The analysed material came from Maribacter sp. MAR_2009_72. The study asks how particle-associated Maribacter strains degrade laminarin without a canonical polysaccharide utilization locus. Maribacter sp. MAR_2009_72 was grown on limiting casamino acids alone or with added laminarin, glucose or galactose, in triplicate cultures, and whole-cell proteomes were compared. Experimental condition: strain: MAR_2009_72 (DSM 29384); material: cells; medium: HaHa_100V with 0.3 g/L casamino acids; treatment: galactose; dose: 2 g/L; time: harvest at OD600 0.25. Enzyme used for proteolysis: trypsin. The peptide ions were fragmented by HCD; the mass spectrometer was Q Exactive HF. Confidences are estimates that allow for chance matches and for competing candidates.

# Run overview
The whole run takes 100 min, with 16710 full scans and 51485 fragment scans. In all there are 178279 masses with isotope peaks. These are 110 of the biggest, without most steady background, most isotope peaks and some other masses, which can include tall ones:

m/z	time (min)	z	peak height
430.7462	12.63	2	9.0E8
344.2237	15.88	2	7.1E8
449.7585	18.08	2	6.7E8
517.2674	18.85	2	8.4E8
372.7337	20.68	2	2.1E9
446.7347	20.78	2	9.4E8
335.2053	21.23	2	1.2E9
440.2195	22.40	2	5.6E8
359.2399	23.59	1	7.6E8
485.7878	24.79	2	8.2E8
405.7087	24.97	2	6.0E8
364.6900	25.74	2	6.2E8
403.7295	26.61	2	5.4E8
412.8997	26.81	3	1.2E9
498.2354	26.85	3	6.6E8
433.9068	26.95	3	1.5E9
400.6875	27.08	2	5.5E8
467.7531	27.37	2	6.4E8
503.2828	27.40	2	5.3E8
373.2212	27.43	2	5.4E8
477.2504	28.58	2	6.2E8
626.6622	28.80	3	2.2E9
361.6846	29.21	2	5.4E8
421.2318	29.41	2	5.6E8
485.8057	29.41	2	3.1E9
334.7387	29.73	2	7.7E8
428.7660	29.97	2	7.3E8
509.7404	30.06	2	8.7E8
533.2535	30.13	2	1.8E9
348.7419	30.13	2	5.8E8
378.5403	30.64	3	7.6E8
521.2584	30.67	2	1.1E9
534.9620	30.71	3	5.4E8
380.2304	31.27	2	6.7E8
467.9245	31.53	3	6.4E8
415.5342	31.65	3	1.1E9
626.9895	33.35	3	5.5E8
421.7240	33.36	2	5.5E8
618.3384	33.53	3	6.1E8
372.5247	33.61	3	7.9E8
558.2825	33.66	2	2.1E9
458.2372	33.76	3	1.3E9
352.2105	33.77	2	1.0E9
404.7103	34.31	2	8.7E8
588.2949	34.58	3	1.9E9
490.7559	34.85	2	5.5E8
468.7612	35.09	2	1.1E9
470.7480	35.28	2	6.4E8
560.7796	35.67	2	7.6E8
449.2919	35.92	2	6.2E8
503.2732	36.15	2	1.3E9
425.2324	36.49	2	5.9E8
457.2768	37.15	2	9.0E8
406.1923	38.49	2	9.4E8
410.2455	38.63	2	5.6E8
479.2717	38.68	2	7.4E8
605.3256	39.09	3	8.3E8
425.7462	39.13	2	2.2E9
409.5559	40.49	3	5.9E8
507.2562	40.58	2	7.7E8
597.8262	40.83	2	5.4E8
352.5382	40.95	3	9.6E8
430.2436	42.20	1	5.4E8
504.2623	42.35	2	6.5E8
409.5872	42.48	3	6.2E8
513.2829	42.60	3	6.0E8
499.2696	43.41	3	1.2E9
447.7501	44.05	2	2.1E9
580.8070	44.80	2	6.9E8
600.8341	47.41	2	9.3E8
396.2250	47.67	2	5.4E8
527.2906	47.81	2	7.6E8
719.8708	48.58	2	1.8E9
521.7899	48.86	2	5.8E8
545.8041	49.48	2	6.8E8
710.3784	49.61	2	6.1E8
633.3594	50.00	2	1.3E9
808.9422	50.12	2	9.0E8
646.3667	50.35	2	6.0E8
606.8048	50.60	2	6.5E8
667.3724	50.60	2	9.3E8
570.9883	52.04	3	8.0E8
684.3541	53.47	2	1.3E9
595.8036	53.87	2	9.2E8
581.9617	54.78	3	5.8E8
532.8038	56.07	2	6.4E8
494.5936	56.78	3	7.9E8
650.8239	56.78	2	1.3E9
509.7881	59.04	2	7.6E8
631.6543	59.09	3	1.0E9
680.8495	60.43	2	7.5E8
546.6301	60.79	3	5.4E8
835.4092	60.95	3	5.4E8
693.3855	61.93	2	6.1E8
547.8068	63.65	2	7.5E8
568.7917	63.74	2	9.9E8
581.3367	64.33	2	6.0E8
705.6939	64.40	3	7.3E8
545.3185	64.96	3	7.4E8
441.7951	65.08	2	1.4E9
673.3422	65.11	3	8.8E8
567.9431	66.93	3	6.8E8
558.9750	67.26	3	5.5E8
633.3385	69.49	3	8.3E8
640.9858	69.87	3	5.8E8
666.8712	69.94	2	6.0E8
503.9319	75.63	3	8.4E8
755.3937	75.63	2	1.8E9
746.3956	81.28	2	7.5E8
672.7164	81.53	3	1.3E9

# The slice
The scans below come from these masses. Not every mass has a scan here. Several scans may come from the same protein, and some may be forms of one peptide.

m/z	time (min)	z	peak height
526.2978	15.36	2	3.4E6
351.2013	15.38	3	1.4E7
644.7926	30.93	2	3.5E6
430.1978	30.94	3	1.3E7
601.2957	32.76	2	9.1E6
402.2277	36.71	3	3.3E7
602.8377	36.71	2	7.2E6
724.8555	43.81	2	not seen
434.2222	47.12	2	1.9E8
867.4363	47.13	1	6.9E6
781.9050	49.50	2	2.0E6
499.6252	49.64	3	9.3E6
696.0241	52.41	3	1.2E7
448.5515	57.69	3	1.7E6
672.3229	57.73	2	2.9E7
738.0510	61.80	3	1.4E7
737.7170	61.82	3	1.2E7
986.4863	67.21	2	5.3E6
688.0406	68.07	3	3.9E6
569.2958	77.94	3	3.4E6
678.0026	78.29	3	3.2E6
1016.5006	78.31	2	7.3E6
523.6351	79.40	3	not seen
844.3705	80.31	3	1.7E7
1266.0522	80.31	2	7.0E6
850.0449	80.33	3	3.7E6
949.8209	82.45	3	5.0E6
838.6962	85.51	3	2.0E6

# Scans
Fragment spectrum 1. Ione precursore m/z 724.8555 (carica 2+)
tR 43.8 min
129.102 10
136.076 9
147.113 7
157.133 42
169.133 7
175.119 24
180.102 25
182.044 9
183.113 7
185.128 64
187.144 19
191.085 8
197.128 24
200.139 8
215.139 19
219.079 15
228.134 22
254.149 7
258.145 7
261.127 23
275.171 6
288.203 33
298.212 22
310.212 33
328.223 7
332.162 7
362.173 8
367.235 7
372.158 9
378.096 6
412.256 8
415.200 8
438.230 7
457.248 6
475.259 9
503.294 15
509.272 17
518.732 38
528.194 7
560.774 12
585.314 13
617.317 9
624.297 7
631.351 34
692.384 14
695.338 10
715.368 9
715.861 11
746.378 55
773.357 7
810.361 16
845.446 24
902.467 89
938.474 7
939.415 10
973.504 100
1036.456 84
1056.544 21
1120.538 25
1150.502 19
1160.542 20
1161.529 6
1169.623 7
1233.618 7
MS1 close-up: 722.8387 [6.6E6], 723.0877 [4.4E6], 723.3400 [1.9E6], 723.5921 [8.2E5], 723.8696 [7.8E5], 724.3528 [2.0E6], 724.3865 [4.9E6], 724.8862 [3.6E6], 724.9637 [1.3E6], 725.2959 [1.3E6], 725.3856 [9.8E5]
Best candidate: ALLNPEDADAYQK selected as M+1
How sure: confident
Assigned peaks: 129.102 [y1-H2O]; 136.076 [immonium Y]; 147.113 [y1]; 157.133 [a2]; 185.128 [b2]; 258.145 [y2-NH3]; 275.171 [y2]; 298.212 [b3]; 412.256 [b4]; 438.230 [y3]; 509.272 [y4]; 518.732 [y9 2+]; 528.194 [int PEDAD]; 624.297 [y5]; 695.338 [y6]; 810.361 [y7]; 1036.456 [y9]; 1150.502 [y10]

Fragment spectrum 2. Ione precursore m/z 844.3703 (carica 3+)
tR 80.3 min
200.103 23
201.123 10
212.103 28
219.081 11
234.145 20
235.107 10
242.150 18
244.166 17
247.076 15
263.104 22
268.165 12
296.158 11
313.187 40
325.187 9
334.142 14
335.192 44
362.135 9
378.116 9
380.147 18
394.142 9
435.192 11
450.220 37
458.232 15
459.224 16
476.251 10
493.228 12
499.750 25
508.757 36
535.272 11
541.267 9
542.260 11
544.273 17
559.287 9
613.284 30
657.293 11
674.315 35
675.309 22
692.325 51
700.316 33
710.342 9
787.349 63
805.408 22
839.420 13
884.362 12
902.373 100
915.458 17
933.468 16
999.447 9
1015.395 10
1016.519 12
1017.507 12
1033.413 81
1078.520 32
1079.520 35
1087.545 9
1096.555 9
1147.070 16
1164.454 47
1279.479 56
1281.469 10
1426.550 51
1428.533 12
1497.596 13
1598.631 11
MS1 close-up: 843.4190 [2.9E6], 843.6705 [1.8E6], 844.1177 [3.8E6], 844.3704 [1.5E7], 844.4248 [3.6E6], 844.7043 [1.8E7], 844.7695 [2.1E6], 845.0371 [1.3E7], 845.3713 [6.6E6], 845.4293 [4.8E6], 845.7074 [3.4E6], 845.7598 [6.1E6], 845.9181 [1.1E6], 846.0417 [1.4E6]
Best candidate: QAIYTDLQTAFDMMDSSYDTSK
How sure: confident
Assigned peaks: 200.103 [b2]; 219.081 [int DM-CO]; 234.145 [y2]; 235.107 [int FD-CO]; 242.150 [int LQ]; 247.076 [int DM]; 263.104 [int FD]; 296.158 [b3-NH3]; 313.187 [b3]; 334.142 [int AFD]; 335.192 [y3]; 362.135 [int YTD-H2O]; 378.116 [int DMM]; 380.147 [int YTD]; 394.142 [int FDM]; 450.220 [y4]; 459.224 [b4-NH3]; 476.251 [b4]; 493.228 [int IYTD]; 559.287 [b5-H2O]; 613.284 [y5]; 674.315 [b6-H2O]; 692.325 [b6]; 700.316 [y6]; 787.349 [y7]; 805.408 [b7]; 884.362 [y8-H2O]; 902.373 [y8]; 915.458 [b8-H2O]; 933.468 [b8]; 1015.395 [y9-H2O]; 1033.413 [y9]; 1087.545 [b10-H2O]; 1164.454 [y10]; 1279.479 [y11]; 1426.550 [y12]; 1497.596 [y13]; 1598.631 [y14]

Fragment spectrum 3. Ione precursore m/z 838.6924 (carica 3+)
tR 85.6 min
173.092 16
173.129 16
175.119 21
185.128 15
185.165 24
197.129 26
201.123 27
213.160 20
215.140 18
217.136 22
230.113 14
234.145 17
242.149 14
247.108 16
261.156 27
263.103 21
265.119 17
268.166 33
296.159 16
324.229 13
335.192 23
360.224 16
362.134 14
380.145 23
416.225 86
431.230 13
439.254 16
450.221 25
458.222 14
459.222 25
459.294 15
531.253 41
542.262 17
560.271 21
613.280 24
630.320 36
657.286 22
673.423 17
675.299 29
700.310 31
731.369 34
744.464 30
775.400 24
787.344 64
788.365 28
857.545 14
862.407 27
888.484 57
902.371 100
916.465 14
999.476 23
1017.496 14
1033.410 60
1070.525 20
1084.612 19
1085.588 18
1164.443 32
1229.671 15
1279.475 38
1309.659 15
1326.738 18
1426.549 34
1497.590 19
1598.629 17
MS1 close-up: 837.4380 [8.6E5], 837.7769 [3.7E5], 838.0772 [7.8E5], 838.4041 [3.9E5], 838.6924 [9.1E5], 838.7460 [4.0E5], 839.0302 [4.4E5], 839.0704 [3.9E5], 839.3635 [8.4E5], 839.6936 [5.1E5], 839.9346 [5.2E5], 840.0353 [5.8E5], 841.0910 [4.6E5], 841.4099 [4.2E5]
Relative to scan 2, the neutral mass is about 17.03 Da lighter. The peaks in common include that scan's y7, y8, y9, y10, y11, y12, y13 and y14. Moved by the same mass: that scan's b3 to 296.159, b4 to 459.222, b6 to 675.299.
Best candidate: [Gln->pyro-Glu]-QAIYTDLQTAFDMMDSSYDTSK
How sure: confident
Assigned peaks: 173.092 [int TA]; 185.128 [int AI]; 230.113 [int QT]; 234.145 [y2]; 242.149 [int LQ]; 247.108 [int YT-H2O]; 263.103 [int FD]; 265.119 [int YT]; 268.166 [a3]; 296.159 [b3]; 335.192 [y3]; 362.134 [int YTD-H2O]; 380.145 [int YTD]; 431.230 [a4]; 450.221 [y4]; 458.222 [int TDLQ]; 459.222 [b4]; 542.262 [b5-H2O]; 560.271 [b5]; 613.280 [y5]; 657.286 [b6-H2O]; 675.299 [b6]; 700.310 [y6]; 787.344 [y7]; 902.371 [y8]; 999.476 [b9-H2O]; 1017.496 [b9]; 1033.410 [y9]; 1070.525 [b10-H2O]; 1164.443 [y10]; 1279.475 [y11]; 1426.549 [y12]; 1497.590 [y13]; 1598.629 [y14]

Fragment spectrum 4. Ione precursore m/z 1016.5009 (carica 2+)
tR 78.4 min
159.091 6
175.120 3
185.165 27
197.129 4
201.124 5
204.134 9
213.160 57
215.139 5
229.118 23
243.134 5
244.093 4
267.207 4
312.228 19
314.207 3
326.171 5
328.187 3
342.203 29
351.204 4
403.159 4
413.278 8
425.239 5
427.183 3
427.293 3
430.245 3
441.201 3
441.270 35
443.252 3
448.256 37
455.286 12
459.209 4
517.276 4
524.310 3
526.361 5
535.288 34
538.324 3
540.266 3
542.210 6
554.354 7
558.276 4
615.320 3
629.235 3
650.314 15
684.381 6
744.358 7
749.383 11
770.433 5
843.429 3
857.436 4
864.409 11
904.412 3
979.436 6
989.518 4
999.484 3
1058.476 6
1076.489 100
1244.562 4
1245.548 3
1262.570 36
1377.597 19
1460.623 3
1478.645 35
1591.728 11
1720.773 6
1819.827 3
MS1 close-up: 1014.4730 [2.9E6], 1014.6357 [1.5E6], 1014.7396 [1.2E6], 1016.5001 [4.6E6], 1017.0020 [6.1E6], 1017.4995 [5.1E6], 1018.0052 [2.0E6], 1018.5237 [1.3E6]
Best candidate: VLVEITDWPDDVDSPFGK
How sure: confident
Assigned peaks: 159.091 [immonium W]; 185.165 [a2]; 197.129 [int IT-H2O]; 201.124 [int VE-CO]; 204.134 [y2]; 213.160 [b2]; 215.139 [int IT]; 229.118 [int VE]; 243.134 [int EI]; 312.228 [b3]; 342.203 [int LVE]; 351.204 [y3]; 403.159 [int TDW]; 413.278 [a4]; 427.183 [int PDDV]; 430.245 [y4-H2O]; 441.270 [b4]; 443.252 [int VEIT]; 448.256 [y4]; 455.286 [int LVEI]; 459.209 [int EITD]; 517.276 [y5-H2O]; 526.361 [a5]; 535.288 [y5]; 542.210 [int PDDVD]; 554.354 [b5]; 650.314 [y6]; 749.383 [y7]; 770.433 [b7]; 864.409 [y8]; 979.436 [y9]; 1058.476 [y10-H2O]; 1076.489 [y10]; 1244.562 [y11-H2O]; 1245.548 [y11-NH3]; 1262.570 [y11]; 1377.597 [y12]; 1460.623 [y13-H2O]; 1478.645 [y13]; 1591.728 [y14]; 1720.773 [y15]; 1819.827 [y16]

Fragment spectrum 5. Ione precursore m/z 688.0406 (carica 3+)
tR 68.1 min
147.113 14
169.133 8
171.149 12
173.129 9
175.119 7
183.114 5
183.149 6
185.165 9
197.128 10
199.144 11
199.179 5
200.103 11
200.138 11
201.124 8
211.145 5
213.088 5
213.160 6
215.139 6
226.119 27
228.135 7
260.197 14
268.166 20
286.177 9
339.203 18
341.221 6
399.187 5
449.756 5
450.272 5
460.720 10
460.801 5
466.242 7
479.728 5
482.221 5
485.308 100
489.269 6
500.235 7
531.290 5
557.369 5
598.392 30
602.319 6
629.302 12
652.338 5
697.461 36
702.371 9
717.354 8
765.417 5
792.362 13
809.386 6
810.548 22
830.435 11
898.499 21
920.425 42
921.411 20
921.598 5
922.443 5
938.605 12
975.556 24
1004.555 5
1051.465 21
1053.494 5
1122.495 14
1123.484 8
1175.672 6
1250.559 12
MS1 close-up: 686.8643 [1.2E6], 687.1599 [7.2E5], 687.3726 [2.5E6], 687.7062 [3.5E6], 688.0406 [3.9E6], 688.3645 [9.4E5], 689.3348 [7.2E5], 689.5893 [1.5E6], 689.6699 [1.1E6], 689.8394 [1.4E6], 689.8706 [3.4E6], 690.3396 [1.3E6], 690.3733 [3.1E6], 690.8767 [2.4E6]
Best candidate: NLTHYYQMAQLVLPQLK selected as M+2
How sure: confident
Assigned peaks: 147.113 [y1]; 183.149 [int LP-CO]; 185.165 [int LV-CO]; 197.128 [int LT-H2O]; 200.103 [int AQ]; 200.138 [a2]; 211.145 [int LP]; 213.160 [int LV]; 215.139 [int LT]; 226.119 [int PQ]; 228.135 [b2]; 260.197 [y2]; 339.203 [int LPQ]; 341.221 [int QLV]; 460.720 [b7 2+]; 466.242 [b4]; 485.308 [y4]; 598.392 [y5]; 629.302 [b5]; 697.461 [y6]; 792.362 [b6]; 810.548 [y7]; 920.425 [b7]; 938.605 [y8]; 1051.465 [b8]; 1122.495 [b9]; 1250.559 [b10]

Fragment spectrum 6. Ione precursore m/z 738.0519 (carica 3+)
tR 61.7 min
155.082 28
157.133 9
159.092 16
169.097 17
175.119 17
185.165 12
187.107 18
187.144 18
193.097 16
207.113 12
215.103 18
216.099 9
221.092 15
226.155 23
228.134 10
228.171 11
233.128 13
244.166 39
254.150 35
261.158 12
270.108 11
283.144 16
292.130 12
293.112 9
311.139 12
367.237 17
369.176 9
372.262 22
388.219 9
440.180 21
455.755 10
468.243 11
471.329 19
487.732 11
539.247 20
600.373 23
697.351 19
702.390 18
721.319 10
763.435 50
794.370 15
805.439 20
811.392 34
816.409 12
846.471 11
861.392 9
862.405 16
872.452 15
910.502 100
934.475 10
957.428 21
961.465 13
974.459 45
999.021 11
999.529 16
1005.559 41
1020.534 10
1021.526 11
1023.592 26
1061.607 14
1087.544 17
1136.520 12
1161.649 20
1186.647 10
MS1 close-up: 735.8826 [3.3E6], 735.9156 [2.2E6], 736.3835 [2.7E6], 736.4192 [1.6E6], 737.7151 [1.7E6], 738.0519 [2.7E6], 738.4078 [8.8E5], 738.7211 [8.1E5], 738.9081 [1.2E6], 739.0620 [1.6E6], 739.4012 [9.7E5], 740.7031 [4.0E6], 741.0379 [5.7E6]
Best candidate: VDPGVINTDNYIFYEVKPK selected as M+1
How sure: confident
Assigned peaks: 187.107 [a2]; 215.103 [b2]; 226.155 [y2-H2O]; 244.166 [y2]; 254.150 [int PGV]; 270.108 [int DPG]; 367.237 [int PGVI]; 369.176 [b4]; 372.262 [y3]; 440.180 [int FYE]; 455.755 [y7 2+]; 468.243 [b5]; 471.329 [y4]; 539.247 [int FYEV]; 600.373 [y5]; 763.435 [y6]; 872.452 [y14 2+]; 910.502 [y7]; 999.021 [y17 2+]; 999.529 [y17 2+ isotope]; 1023.592 [y8]; 1186.647 [y9]

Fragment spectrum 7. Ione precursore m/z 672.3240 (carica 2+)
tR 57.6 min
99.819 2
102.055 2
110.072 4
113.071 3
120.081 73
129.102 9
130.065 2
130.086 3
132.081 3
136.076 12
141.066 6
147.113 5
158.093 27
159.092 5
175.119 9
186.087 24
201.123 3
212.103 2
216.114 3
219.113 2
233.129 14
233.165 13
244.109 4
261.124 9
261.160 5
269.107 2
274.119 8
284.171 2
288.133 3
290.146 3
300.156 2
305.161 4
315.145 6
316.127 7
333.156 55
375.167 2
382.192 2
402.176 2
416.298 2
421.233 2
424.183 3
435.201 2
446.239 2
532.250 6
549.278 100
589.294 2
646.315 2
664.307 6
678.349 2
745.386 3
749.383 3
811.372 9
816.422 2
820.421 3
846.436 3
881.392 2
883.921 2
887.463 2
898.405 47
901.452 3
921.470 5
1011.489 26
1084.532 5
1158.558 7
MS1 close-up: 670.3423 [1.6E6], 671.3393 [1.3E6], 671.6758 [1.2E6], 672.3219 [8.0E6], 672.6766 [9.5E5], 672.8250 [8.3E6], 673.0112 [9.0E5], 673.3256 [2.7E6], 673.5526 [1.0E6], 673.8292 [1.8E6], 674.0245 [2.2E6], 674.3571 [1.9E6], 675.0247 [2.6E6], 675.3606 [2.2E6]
Best candidate: NAFISFDPNYR
How sure: confident
Assigned peaks: 120.081 [immonium F]; 136.076 [immonium Y]; 158.093 [a2]; 175.119 [y1]; 186.087 [b2]; 201.123 [int IS]; 212.103 [int PN]; 219.113 [int AF]; 233.165 [int FI-CO]; 261.160 [int FI]; 305.161 [a3]; 315.145 [b3-H2O]; 316.127 [b3-NH3]; 333.156 [b3]; 375.167 [int PNY]; 435.201 [y3-NH3]; 446.239 [b4]; 532.250 [y4-NH3]; 549.278 [y4]; 664.307 [y5]; 811.372 [y6]; 898.405 [y7]; 1011.489 [y8]; 1158.558 [y9]
Probably co-isolated: RPFTDGLNVEAAGVALDDR (3+, m/z 672.68): 290.146 [y2]; 589.294 [y5]; 745.386 [y7]; 816.422 [y8]; 887.463 [y9]; 901.452 [b8]

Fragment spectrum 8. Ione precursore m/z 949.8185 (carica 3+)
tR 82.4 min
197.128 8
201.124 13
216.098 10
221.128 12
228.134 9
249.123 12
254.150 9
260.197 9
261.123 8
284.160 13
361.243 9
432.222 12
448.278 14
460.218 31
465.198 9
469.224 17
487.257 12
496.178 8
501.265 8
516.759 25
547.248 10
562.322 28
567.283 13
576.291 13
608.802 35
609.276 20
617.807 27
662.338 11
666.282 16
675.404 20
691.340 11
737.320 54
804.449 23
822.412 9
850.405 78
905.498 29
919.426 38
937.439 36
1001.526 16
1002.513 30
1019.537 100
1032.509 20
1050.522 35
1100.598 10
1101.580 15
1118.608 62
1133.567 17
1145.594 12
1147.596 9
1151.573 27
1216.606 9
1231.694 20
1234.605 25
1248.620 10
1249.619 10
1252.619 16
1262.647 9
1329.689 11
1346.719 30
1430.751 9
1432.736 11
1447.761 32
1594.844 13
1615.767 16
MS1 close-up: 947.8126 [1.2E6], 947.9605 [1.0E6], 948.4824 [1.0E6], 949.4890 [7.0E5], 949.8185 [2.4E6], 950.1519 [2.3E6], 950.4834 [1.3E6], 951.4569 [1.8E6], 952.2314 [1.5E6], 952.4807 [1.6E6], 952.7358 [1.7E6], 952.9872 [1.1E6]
Best candidate: HGGEDLGAISLTTFTDLVNTEINSTLK selected as M+1
How sure: confident
Assigned peaks: 201.124 [int IS]; 216.098 [int NT]; 221.128 [int TF-CO]; 228.134 [int IN]; 249.123 [int TF]; 260.197 [y2]; 361.243 [y3]; 448.278 [y4]; 460.218 [b10-H2O 2+]; 465.198 [int TFTD]; 469.224 [b10 2+]; 496.178 [b5]; 501.265 [y9-H2O 2+]; 516.759 [b11-H2O 2+]; 562.322 [y5]; 567.283 [b12-H2O 2+]; 576.291 [b12 2+]; 617.807 [b13-H2O 2+]; 666.282 [b7]; 675.404 [y6]; 691.340 [b14-H2O 2+]; 737.320 [b8]; 804.449 [y7]; 822.412 [a9]; 850.405 [b9]; 905.498 [y8]; 919.426 [b10-H2O]; 937.439 [b10]; 1001.526 [y9-H2O]; 1002.513 [y9-NH3]; 1019.537 [y9]; 1032.509 [b11-H2O]; 1050.522 [b11]; 1100.598 [y10-H2O]; 1101.580 [y10-NH3]; 1118.608 [y10]; 1133.567 [b12-H2O]; 1151.573 [b12]; 1231.694 [y11]; 1234.605 [b13-H2O]; 1252.619 [b13]; 1329.689 [y12-NH3]; 1346.719 [y12]; 1430.751 [y13-NH3]; 1447.761 [y13]; 1594.844 [y14]; 1615.767 [b16]

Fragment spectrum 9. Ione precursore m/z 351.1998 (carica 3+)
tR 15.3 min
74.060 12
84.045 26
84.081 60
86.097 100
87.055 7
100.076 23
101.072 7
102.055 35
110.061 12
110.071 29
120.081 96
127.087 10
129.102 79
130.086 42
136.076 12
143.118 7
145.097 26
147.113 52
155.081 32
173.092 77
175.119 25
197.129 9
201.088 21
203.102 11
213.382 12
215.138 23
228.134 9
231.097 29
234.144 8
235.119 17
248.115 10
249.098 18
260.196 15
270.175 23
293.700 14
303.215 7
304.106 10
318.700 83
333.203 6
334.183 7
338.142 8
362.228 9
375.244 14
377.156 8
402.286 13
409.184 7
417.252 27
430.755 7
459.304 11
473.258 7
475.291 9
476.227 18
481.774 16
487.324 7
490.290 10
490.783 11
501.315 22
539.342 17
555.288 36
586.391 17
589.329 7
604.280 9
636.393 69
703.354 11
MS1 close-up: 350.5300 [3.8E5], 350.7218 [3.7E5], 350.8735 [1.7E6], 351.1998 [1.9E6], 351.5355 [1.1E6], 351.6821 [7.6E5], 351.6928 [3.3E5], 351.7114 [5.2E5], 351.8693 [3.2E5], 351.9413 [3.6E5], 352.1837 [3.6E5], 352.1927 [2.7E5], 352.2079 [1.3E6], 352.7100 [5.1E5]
Best candidate: AEQHVQVIK
How sure: confident
Assigned peaks: 74.060 [y1 2+]; 84.045 [immonium E-H2O]; 84.081 [immonium K-NH3]; 86.097 [immonium L/I]; 101.072 [immonium Q]; 102.055 [immonium E]; 110.071 [immonium H]; 129.102 [y1-H2O]; 130.086 [y1-NH3]; 147.113 [y1]; 173.092 [a2]; 201.088 [b2]; 260.196 [y2]; 293.700 [y5 2+]; 362.228 [y6 2+]; 481.774 [y8-H2O 2+]; 487.324 [y4]; 490.783 [y8 2+]; 586.391 [y5]

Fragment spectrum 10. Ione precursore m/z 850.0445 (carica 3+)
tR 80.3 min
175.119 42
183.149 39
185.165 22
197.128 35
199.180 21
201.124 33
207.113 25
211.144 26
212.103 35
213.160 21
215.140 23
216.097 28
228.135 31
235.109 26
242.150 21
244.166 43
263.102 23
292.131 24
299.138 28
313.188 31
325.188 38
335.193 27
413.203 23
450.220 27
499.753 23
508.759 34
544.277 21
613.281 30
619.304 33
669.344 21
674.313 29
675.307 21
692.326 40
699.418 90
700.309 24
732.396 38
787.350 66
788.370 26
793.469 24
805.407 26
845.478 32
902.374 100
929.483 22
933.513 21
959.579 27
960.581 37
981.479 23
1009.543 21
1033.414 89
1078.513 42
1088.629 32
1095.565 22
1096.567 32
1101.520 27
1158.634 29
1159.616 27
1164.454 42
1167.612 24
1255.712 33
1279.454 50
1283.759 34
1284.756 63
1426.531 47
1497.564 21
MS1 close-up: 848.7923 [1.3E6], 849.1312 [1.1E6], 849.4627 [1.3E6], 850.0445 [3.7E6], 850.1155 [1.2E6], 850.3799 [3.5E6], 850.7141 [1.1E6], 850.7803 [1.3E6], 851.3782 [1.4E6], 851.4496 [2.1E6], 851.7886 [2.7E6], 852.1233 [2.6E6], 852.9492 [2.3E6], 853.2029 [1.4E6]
Best candidate: QAIYTDLQTAFDM[Oxidation]MDSSYDTSK selected as M+1
How sure: probable
Assigned peaks: 313.188 [b3]; 335.193 [y3]; 450.220 [y4]; 613.281 [y5]; 674.313 [b6-H2O]; 675.307 [b6-NH3]; 692.326 [b6]; 700.309 [y6]; 787.350 [y7]; 805.407 [b7]; 902.374 [y8]; 1033.414 [y9]

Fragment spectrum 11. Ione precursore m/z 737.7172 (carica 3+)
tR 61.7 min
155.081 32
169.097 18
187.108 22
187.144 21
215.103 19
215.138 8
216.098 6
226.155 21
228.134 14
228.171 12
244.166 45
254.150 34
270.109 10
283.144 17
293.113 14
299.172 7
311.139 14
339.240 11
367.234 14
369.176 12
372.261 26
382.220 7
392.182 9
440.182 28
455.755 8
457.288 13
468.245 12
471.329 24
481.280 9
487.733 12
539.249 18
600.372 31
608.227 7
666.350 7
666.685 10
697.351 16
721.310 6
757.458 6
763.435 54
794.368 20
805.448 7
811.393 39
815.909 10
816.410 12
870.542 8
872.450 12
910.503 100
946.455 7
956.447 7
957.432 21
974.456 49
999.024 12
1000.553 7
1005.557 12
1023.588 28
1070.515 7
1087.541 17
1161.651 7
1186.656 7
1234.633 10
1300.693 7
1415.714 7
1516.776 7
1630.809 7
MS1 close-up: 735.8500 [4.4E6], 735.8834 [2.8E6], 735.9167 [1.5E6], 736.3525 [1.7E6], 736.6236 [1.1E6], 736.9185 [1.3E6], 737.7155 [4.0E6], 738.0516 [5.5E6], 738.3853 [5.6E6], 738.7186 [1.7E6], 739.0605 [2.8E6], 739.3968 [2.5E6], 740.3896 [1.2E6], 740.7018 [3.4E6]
Best candidate: VDPGVINTDNYIFYEVKPK
How sure: confident
Assigned peaks: 155.081 [int PG]; 187.108 [a2]; 215.103 [b2]; 216.098 [int NT]; 226.155 [y2-H2O]; 228.134 [int IN]; 228.171 [int VK]; 244.166 [y2]; 254.150 [int PGV]; 270.109 [int DPG]; 283.144 [int FY-CO]; 293.113 [int YE]; 311.139 [int FY]; 367.234 [int PGVI]; 369.176 [b4]; 372.261 [y3]; 382.220 [y6 2+]; 392.182 [int YEV]; 440.182 [int FYE]; 455.755 [y7 2+]; 468.245 [b5]; 471.329 [y4]; 481.280 [int PGVIN]; 539.249 [int FYEV]; 600.372 [y5]; 666.350 [y17 3+]; 666.685 [y17 3+ isotope]; 763.435 [y6]; 815.909 [y13 2+]; 816.410 [y13 2+ isotope]; 872.450 [y14 2+]; 910.503 [y7]; 999.024 [y17 2+]; 1023.588 [y8]; 1186.656 [y9]; 1300.693 [y10]; 1415.714 [y11]; 1516.776 [y12]; 1630.809 [y13]

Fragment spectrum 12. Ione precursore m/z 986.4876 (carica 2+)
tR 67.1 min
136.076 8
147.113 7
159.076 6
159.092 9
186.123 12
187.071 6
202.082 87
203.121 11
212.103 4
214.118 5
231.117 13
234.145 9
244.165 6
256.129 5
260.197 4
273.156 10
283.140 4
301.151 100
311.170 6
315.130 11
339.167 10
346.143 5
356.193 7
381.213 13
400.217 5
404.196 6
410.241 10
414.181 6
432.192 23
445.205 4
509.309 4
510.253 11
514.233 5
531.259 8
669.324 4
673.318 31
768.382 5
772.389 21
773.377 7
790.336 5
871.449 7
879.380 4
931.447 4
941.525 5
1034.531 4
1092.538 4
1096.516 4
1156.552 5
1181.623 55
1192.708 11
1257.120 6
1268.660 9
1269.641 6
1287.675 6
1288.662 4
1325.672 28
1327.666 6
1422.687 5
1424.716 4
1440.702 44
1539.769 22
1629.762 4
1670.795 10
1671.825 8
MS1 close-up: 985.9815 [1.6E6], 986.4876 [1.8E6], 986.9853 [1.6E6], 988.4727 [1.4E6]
Best candidate: SNVMVDGSPVNVVYEFSK selected as M+1
How sure: confident
Assigned peaks: 136.076 [immonium Y]; 147.113 [y1]; 186.123 [int NV-CO]; 202.082 [b2]; 203.121 [int VM-CO]; 214.118 [int NV]; 231.117 [int VM]; 234.145 [y2]; 273.156 [a3]; 283.140 [b3-H2O]; 301.151 [b3]; 311.170 [int PVN]; 346.143 [int MVD]; 381.213 [y3]; 404.196 [a4]; 410.241 [int PVNV]; 414.181 [b4-H2O]; 432.192 [b4]; 509.309 [int PVNVV]; 510.253 [y4]; 514.233 [b5-NH3]; 531.259 [b5]; 673.318 [y5]; 772.389 [y6]; 790.336 [b8]; 871.449 [y7]; 1181.623 [y10]; 1268.660 [y11]; 1325.672 [y12]; 1422.687 [y13-H2O]; 1440.702 [y13]; 1539.769 [y14]; 1670.795 [y15]

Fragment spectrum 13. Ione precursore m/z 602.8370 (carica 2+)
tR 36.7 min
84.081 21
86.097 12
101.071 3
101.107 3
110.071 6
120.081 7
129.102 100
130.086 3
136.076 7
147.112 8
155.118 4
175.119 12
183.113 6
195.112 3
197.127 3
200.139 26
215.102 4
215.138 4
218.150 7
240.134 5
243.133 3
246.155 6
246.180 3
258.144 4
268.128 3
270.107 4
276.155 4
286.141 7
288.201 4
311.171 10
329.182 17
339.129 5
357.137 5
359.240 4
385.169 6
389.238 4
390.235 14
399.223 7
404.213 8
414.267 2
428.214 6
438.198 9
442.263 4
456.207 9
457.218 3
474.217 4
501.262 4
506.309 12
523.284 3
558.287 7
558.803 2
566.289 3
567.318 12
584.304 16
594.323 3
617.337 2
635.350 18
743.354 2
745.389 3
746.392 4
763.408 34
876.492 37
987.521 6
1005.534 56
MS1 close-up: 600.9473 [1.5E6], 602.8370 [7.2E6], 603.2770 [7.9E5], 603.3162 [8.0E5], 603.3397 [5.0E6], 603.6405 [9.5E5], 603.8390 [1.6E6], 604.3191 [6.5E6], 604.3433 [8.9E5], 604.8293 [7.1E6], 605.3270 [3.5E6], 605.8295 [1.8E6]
Best candidate: AKELQEFIAR
How sure: confident
Assigned peaks: 84.081 [immonium K-NH3]; 86.097 [immonium L/I]; 101.071 [immonium Q]; 101.107 [immonium K]; 120.081 [immonium F]; 175.119 [y1]; 183.113 [b2-NH3]; 200.139 [b2]; 215.138 [int EL-CO]; 240.134 [int KE-H2O]; 243.133 [int EL]; 246.155 [y2]; 258.144 [int KE]; 311.171 [b3-H2O]; 329.182 [b3]; 359.240 [y3]; 414.267 [a4]; 442.263 [b4]; 506.309 [y4]; 558.803 [y9-NH3 2+]; 567.318 [y9 2+]; 594.323 [precursor-NH3 2+]; 617.337 [y5-H2O]; 635.350 [y5]; 763.408 [y6]; 876.492 [y7]; 987.521 [y8-H2O]; 1005.534 [y8]

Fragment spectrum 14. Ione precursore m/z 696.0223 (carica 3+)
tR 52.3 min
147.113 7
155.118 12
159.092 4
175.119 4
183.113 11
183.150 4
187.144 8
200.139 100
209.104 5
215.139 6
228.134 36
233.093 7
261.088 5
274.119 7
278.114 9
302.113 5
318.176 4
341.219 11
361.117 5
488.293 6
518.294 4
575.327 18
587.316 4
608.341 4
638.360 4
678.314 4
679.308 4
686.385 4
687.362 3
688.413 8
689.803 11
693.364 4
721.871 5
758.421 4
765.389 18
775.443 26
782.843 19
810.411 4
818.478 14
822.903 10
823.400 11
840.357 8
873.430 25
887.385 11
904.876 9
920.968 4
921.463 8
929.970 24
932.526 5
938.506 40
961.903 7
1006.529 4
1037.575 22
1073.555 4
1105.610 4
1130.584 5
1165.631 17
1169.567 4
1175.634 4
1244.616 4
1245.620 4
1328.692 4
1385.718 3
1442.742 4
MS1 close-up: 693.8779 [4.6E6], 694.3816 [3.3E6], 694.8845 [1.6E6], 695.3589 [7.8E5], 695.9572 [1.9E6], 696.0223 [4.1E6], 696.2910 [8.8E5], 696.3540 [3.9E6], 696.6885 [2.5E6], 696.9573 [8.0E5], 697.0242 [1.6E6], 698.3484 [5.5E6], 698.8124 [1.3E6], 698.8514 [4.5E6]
Best candidate: NILTDSGGYQVYSLSANRK
How sure: confident
Assigned peaks: 147.113 [y1]; 187.144 [int LT-CO]; 200.139 [a2]; 215.139 [int LT]; 228.134 [b2]; 278.114 [int GGY]; 341.219 [b3]; 488.293 [y4]; 575.327 [y5]; 688.413 [y6]; 693.364 [y12 2+]; 721.871 [y13 2+]; 758.421 [y7-NH3]; 765.389 [y14 2+]; 775.443 [y7]; 822.903 [y15 2+]; 823.400 [y15 2+ isotope]; 873.430 [y16 2+]; 920.968 [y17-H2O 2+]; 929.970 [y17 2+]; 938.506 [y8]; 1037.575 [y9]; 1165.631 [y10]; 1328.692 [y11]; 1385.718 [y12]; 1442.742 [y13]

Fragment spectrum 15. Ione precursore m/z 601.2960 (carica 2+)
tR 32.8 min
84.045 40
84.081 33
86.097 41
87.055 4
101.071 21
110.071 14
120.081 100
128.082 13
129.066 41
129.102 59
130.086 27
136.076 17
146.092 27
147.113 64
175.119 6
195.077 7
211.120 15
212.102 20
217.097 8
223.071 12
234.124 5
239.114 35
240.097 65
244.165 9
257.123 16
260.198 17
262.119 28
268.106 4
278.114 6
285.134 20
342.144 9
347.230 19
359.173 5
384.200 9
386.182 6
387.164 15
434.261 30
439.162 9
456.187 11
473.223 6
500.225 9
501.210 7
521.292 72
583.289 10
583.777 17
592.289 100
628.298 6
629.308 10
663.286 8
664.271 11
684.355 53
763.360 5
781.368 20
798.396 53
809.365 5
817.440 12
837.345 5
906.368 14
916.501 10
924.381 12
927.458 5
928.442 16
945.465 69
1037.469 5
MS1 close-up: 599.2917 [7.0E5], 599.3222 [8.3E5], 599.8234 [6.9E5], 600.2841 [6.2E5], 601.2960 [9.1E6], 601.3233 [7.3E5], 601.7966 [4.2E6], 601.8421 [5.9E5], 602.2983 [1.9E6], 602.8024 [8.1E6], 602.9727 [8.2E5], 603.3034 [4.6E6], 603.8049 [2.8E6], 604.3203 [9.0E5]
Best candidate: QQFNYSSSLK
How sure: confident
Assigned peaks: 84.045 [immonium Q-NH3]; 84.081 [immonium K-NH3]; 86.097 [immonium L/I]; 87.055 [immonium N]; 101.071 [a1]; 120.081 [immonium F]; 129.102 [y1-H2O]; 130.086 [y1-NH3]; 136.076 [immonium Y]; 147.113 [y1]; 234.124 [int FN-CO]; 239.114 [b2-H2O]; 240.097 [b2-NH3]; 257.123 [b2]; 260.198 [y2]; 262.119 [int FN]; 278.114 [int NY]; 347.230 [y3]; 386.182 [b3-H2O]; 387.164 [b3-NH3]; 434.261 [y4]; 500.225 [b4-H2O]; 501.210 [b4-NH3]; 521.292 [y5]; 592.289 [precursor-H2O 2+]; 663.286 [b5-H2O]; 664.271 [b5-NH3]; 684.355 [y6]; 781.368 [y7-NH3]; 798.396 [y7]; 837.345 [b7-H2O]; 924.381 [b8-H2O]; 927.458 [y8-H2O]; 928.442 [y8-NH3]; 945.465 [y8]; 1037.469 [b9-H2O]

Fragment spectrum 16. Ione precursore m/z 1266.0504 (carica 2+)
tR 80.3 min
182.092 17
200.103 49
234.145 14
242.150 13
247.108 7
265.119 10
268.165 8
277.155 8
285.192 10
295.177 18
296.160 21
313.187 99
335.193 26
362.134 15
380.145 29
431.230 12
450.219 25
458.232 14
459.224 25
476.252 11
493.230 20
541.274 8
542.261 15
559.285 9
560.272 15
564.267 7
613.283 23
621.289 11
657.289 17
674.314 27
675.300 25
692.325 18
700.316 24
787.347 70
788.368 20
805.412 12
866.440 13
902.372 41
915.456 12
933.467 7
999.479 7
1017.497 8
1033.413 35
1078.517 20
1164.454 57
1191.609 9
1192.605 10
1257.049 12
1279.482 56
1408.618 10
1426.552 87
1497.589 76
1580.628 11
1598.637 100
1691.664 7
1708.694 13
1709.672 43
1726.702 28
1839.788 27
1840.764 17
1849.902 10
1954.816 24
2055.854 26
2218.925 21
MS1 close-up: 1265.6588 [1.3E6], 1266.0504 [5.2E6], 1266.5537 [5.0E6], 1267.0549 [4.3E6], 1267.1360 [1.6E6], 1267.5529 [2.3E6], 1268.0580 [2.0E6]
Same neutral mass as scan 2, in a different charge state and at about the same time. Recurring here: scan 2's y7, y8, y9, y10, y11, y12, y13 and y14.
Best candidate: QAIYTDLQTAFDMMDSSYDTSK
How sure: confident
Assigned peaks: 182.092 [b2-H2O]; 200.103 [b2]; 234.145 [y2]; 242.150 [int LQ]; 247.108 [int YT-H2O]; 265.119 [int YT]; 277.155 [int IY]; 285.192 [a3]; 295.177 [b3-H2O]; 296.160 [b3-NH3]; 313.187 [b3]; 335.193 [y3]; 362.134 [int YTD-H2O]; 380.145 [int YTD]; 450.219 [y4]; 459.224 [b4-NH3]; 476.252 [b4]; 493.230 [int IYTD]; 559.285 [b5-H2O]; 560.272 [b5-NH3]; 613.283 [y5]; 674.314 [b6-H2O]; 675.300 [b6-NH3]; 692.325 [b6]; 700.316 [y6]; 787.347 [y7]; 805.412 [b7]; 902.372 [y8]; 915.456 [b8-H2O]; 933.467 [b8]; 1017.497 [b9-NH3]; 1033.413 [y9]; 1164.454 [y10]; 1257.049 [precursor-H2O 2+]; 1279.482 [y11]; 1426.552 [y12]; 1497.589 [y13]; 1580.628 [y14-H2O]; 1598.637 [y14]; 1708.694 [y15-H2O]; 1709.672 [y15-NH3]; 1726.702 [y15]; 1839.788 [y16]; 1954.816 [y17]; 2055.854 [y18]; 2218.925 [y19]

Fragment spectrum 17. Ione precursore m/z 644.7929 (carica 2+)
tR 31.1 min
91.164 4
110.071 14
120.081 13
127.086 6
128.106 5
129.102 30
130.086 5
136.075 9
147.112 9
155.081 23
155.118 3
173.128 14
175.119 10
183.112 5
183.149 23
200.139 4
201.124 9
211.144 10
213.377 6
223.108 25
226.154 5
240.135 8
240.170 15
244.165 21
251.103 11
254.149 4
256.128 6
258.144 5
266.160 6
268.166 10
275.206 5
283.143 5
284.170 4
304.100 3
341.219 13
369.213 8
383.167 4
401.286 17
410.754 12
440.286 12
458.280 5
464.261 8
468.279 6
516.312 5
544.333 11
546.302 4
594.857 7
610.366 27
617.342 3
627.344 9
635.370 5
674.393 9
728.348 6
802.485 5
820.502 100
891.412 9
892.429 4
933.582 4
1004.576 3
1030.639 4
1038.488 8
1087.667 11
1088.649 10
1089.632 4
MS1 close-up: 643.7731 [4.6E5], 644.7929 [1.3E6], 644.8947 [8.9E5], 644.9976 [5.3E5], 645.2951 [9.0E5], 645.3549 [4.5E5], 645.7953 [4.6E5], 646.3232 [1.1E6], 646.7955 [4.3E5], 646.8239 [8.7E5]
Best candidate: SYFYNMAHQK
How sure: probable
Assigned peaks: 110.071 [immonium H]; 120.081 [immonium F]; 129.102 [y1-H2O]; 130.086 [y1-NH3]; 136.075 [immonium Y]; 147.112 [y1]; 223.108 [a2]; 251.103 [b2]; 258.144 [y2-NH3]; 728.348 [y6]; 891.412 [y7]; 1038.488 [y8]

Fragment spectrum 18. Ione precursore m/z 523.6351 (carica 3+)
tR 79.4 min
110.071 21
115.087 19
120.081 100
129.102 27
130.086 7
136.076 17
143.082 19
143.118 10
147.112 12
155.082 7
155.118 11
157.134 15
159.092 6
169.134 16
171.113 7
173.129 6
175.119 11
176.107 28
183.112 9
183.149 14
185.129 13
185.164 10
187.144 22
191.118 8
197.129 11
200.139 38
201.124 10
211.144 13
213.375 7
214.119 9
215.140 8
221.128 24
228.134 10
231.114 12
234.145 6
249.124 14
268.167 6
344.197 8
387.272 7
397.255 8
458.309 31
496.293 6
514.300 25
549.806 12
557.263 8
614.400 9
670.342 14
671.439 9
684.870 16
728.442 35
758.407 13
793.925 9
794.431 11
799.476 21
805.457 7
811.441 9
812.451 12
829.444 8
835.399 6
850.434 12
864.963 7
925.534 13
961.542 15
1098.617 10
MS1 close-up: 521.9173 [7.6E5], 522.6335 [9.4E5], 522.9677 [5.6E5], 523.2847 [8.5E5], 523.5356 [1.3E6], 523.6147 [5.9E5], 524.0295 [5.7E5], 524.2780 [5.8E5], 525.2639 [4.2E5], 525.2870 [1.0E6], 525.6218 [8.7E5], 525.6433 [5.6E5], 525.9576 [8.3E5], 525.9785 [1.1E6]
Best candidate: no peptide assigned

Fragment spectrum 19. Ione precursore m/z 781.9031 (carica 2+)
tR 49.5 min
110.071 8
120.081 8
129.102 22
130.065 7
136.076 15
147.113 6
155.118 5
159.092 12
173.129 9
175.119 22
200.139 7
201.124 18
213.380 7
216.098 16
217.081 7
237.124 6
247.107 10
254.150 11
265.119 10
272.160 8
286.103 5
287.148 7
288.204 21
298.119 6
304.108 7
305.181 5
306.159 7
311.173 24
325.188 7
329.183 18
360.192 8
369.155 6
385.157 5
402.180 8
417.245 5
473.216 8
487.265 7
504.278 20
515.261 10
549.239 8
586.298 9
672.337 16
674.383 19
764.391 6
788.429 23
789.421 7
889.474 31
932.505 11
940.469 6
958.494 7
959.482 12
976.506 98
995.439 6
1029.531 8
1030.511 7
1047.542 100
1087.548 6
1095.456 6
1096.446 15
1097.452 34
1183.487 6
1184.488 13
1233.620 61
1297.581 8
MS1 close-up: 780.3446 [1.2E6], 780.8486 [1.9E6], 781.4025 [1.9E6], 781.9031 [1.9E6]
Best candidate: LSQWASTNGLSELR selected as M+1
How sure: confident
Assigned peaks: 159.092 [immonium W]; 173.129 [a2]; 175.119 [y1]; 201.124 [b2]; 216.098 [int SQ]; 217.081 [int SE]; 288.204 [y2]; 311.173 [b3-H2O]; 329.183 [b3]; 402.180 [int SQW]; 417.245 [y3]; 473.216 [int SQWA]; 487.265 [a4]; 504.278 [y4]; 515.261 [b4]; 586.298 [b5]; 672.337 [y12-H2O 2+]; 674.383 [y6]; 788.429 [y7]; 889.474 [y8]; 958.494 [y9-H2O]; 959.482 [y9-NH3]; 976.506 [y9]; 1029.531 [y10-H2O]; 1030.511 [y10-NH3]; 1047.542 [y10]; 1233.620 [y11]

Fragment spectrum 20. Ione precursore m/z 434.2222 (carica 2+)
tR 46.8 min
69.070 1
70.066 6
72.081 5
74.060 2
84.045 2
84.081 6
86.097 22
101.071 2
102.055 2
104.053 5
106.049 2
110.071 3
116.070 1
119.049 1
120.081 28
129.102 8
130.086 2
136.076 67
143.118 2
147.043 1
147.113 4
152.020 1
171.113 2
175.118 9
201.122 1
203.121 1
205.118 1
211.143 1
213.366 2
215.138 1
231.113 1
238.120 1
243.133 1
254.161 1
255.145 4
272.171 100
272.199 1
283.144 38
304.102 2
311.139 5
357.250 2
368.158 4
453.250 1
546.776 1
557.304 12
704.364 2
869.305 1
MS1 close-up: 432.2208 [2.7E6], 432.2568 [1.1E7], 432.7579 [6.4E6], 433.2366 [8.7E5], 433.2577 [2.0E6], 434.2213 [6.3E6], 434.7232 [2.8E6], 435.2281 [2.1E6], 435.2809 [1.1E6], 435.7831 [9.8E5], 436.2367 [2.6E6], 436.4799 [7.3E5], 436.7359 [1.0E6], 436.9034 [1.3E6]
Best candidate: YFGIDPR
How sure: confident
Assigned peaks: 70.066 [immonium P]; 86.097 [immonium L/I]; 120.081 [immonium F]; 136.076 [immonium Y]; 143.118 [int GI-CO]; 171.113 [int GI]; 175.118 [y1]; 254.161 [y2-H2O]; 255.145 [y2-NH3]; 272.171 [y2]; 283.144 [a2]; 311.139 [b2]; 368.158 [b3]; 557.304 [y5]; 704.364 [y6]

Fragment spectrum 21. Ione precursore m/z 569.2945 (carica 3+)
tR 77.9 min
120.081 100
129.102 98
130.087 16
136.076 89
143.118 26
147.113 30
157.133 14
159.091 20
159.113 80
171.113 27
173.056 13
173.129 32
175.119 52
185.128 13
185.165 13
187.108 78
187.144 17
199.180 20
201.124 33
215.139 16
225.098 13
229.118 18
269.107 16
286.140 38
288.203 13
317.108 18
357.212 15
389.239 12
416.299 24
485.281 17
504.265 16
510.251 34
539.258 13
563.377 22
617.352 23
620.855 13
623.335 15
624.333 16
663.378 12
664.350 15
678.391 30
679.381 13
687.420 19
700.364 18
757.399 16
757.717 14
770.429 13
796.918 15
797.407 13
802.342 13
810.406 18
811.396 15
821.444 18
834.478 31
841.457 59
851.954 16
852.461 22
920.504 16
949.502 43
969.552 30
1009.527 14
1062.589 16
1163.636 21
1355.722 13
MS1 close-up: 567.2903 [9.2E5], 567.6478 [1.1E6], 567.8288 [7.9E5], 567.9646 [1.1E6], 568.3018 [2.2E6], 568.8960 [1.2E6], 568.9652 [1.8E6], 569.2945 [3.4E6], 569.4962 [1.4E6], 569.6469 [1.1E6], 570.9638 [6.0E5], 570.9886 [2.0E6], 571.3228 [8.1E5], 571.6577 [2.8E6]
Best candidate: not identified

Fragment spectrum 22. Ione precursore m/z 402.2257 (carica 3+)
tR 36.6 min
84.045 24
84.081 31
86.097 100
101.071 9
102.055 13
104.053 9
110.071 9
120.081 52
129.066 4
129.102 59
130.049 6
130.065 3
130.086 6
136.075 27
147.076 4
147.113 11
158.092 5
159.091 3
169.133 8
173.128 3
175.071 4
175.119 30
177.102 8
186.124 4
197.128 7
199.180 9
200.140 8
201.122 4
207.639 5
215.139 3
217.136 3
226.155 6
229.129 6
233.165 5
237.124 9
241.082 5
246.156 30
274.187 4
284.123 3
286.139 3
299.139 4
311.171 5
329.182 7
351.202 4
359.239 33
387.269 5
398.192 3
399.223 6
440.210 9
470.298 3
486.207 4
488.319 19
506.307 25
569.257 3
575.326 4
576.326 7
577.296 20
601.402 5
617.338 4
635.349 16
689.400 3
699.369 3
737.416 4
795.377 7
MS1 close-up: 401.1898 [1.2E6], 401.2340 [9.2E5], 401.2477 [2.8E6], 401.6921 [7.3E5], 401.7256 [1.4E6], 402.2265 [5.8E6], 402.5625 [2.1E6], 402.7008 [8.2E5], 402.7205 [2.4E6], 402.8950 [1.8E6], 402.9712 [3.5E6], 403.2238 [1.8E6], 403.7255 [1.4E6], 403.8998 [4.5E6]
Same neutral mass as scan 13, in a different charge state and at about the same time. The peaks in common include that scan's b2, b3, y1, y2, y3, y4 and y5.
Best candidate: AKELQEFIAR
How sure: probable
Assigned peaks: 84.045 [immonium E-H2O]; 84.081 [immonium K-NH3]; 86.097 [immonium L/I]; 101.071 [immonium Q]; 102.055 [immonium E]; 120.081 [immonium F]; 158.092 [y1-NH3]; 175.119 [y1]; 200.140 [b2]; 229.129 [y2-NH3]; 246.156 [y2]; 311.171 [b3-H2O]; 329.182 [b3]; 359.239 [y3]; 506.307 [y4]; 617.338 [y5-H2O]; 635.349 [y5]; 699.369 [b6]

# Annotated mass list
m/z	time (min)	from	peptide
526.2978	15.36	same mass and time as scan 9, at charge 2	AEQHVQVIK
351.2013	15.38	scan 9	AEQHVQVIK
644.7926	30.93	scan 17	SYFYNMAHQK
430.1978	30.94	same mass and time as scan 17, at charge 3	SYFYNMAHQK
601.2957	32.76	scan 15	QQFNYSSSLK
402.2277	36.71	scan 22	AKELQEFIAR
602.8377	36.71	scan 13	AKELQEFIAR
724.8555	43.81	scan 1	ALLNPEDADAYQK selected as M+1
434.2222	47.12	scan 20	YFGIDPR
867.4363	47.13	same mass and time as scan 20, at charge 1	YFGIDPR
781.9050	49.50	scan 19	LSQWASTNGLSELR selected as M+1
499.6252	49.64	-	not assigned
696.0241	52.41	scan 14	NILTDSGGYQVYSLSANRK
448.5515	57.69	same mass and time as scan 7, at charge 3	NAFISFDPNYR
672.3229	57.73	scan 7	NAFISFDPNYR
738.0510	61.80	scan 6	VDPGVINTDNYIFYEVKPK selected as M+1
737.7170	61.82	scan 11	VDPGVINTDNYIFYEVKPK
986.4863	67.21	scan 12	SNVMVDGSPVNVVYEFSK selected as M+1
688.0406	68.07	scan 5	NLTHYYQMAQLVLPQLK selected as M+2
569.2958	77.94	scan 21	not assigned
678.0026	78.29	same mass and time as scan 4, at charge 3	VLVEITDWPDDVDSPFGK
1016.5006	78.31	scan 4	VLVEITDWPDDVDSPFGK
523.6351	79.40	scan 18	not assigned
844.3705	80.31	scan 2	QAIYTDLQTAFDMMDSSYDTSK
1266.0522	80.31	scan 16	QAIYTDLQTAFDMMDSSYDTSK
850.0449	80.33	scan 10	QAIYTDLQTAFDM[Oxidation]MDSSYDTSK selected as M+1
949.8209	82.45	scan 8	HGGEDLGAISLTTFTDLVNTEINSTLK selected as M+1
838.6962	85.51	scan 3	[Gln->pyro-Glu]-QAIYTDLQTAFDMMDSSYDTSK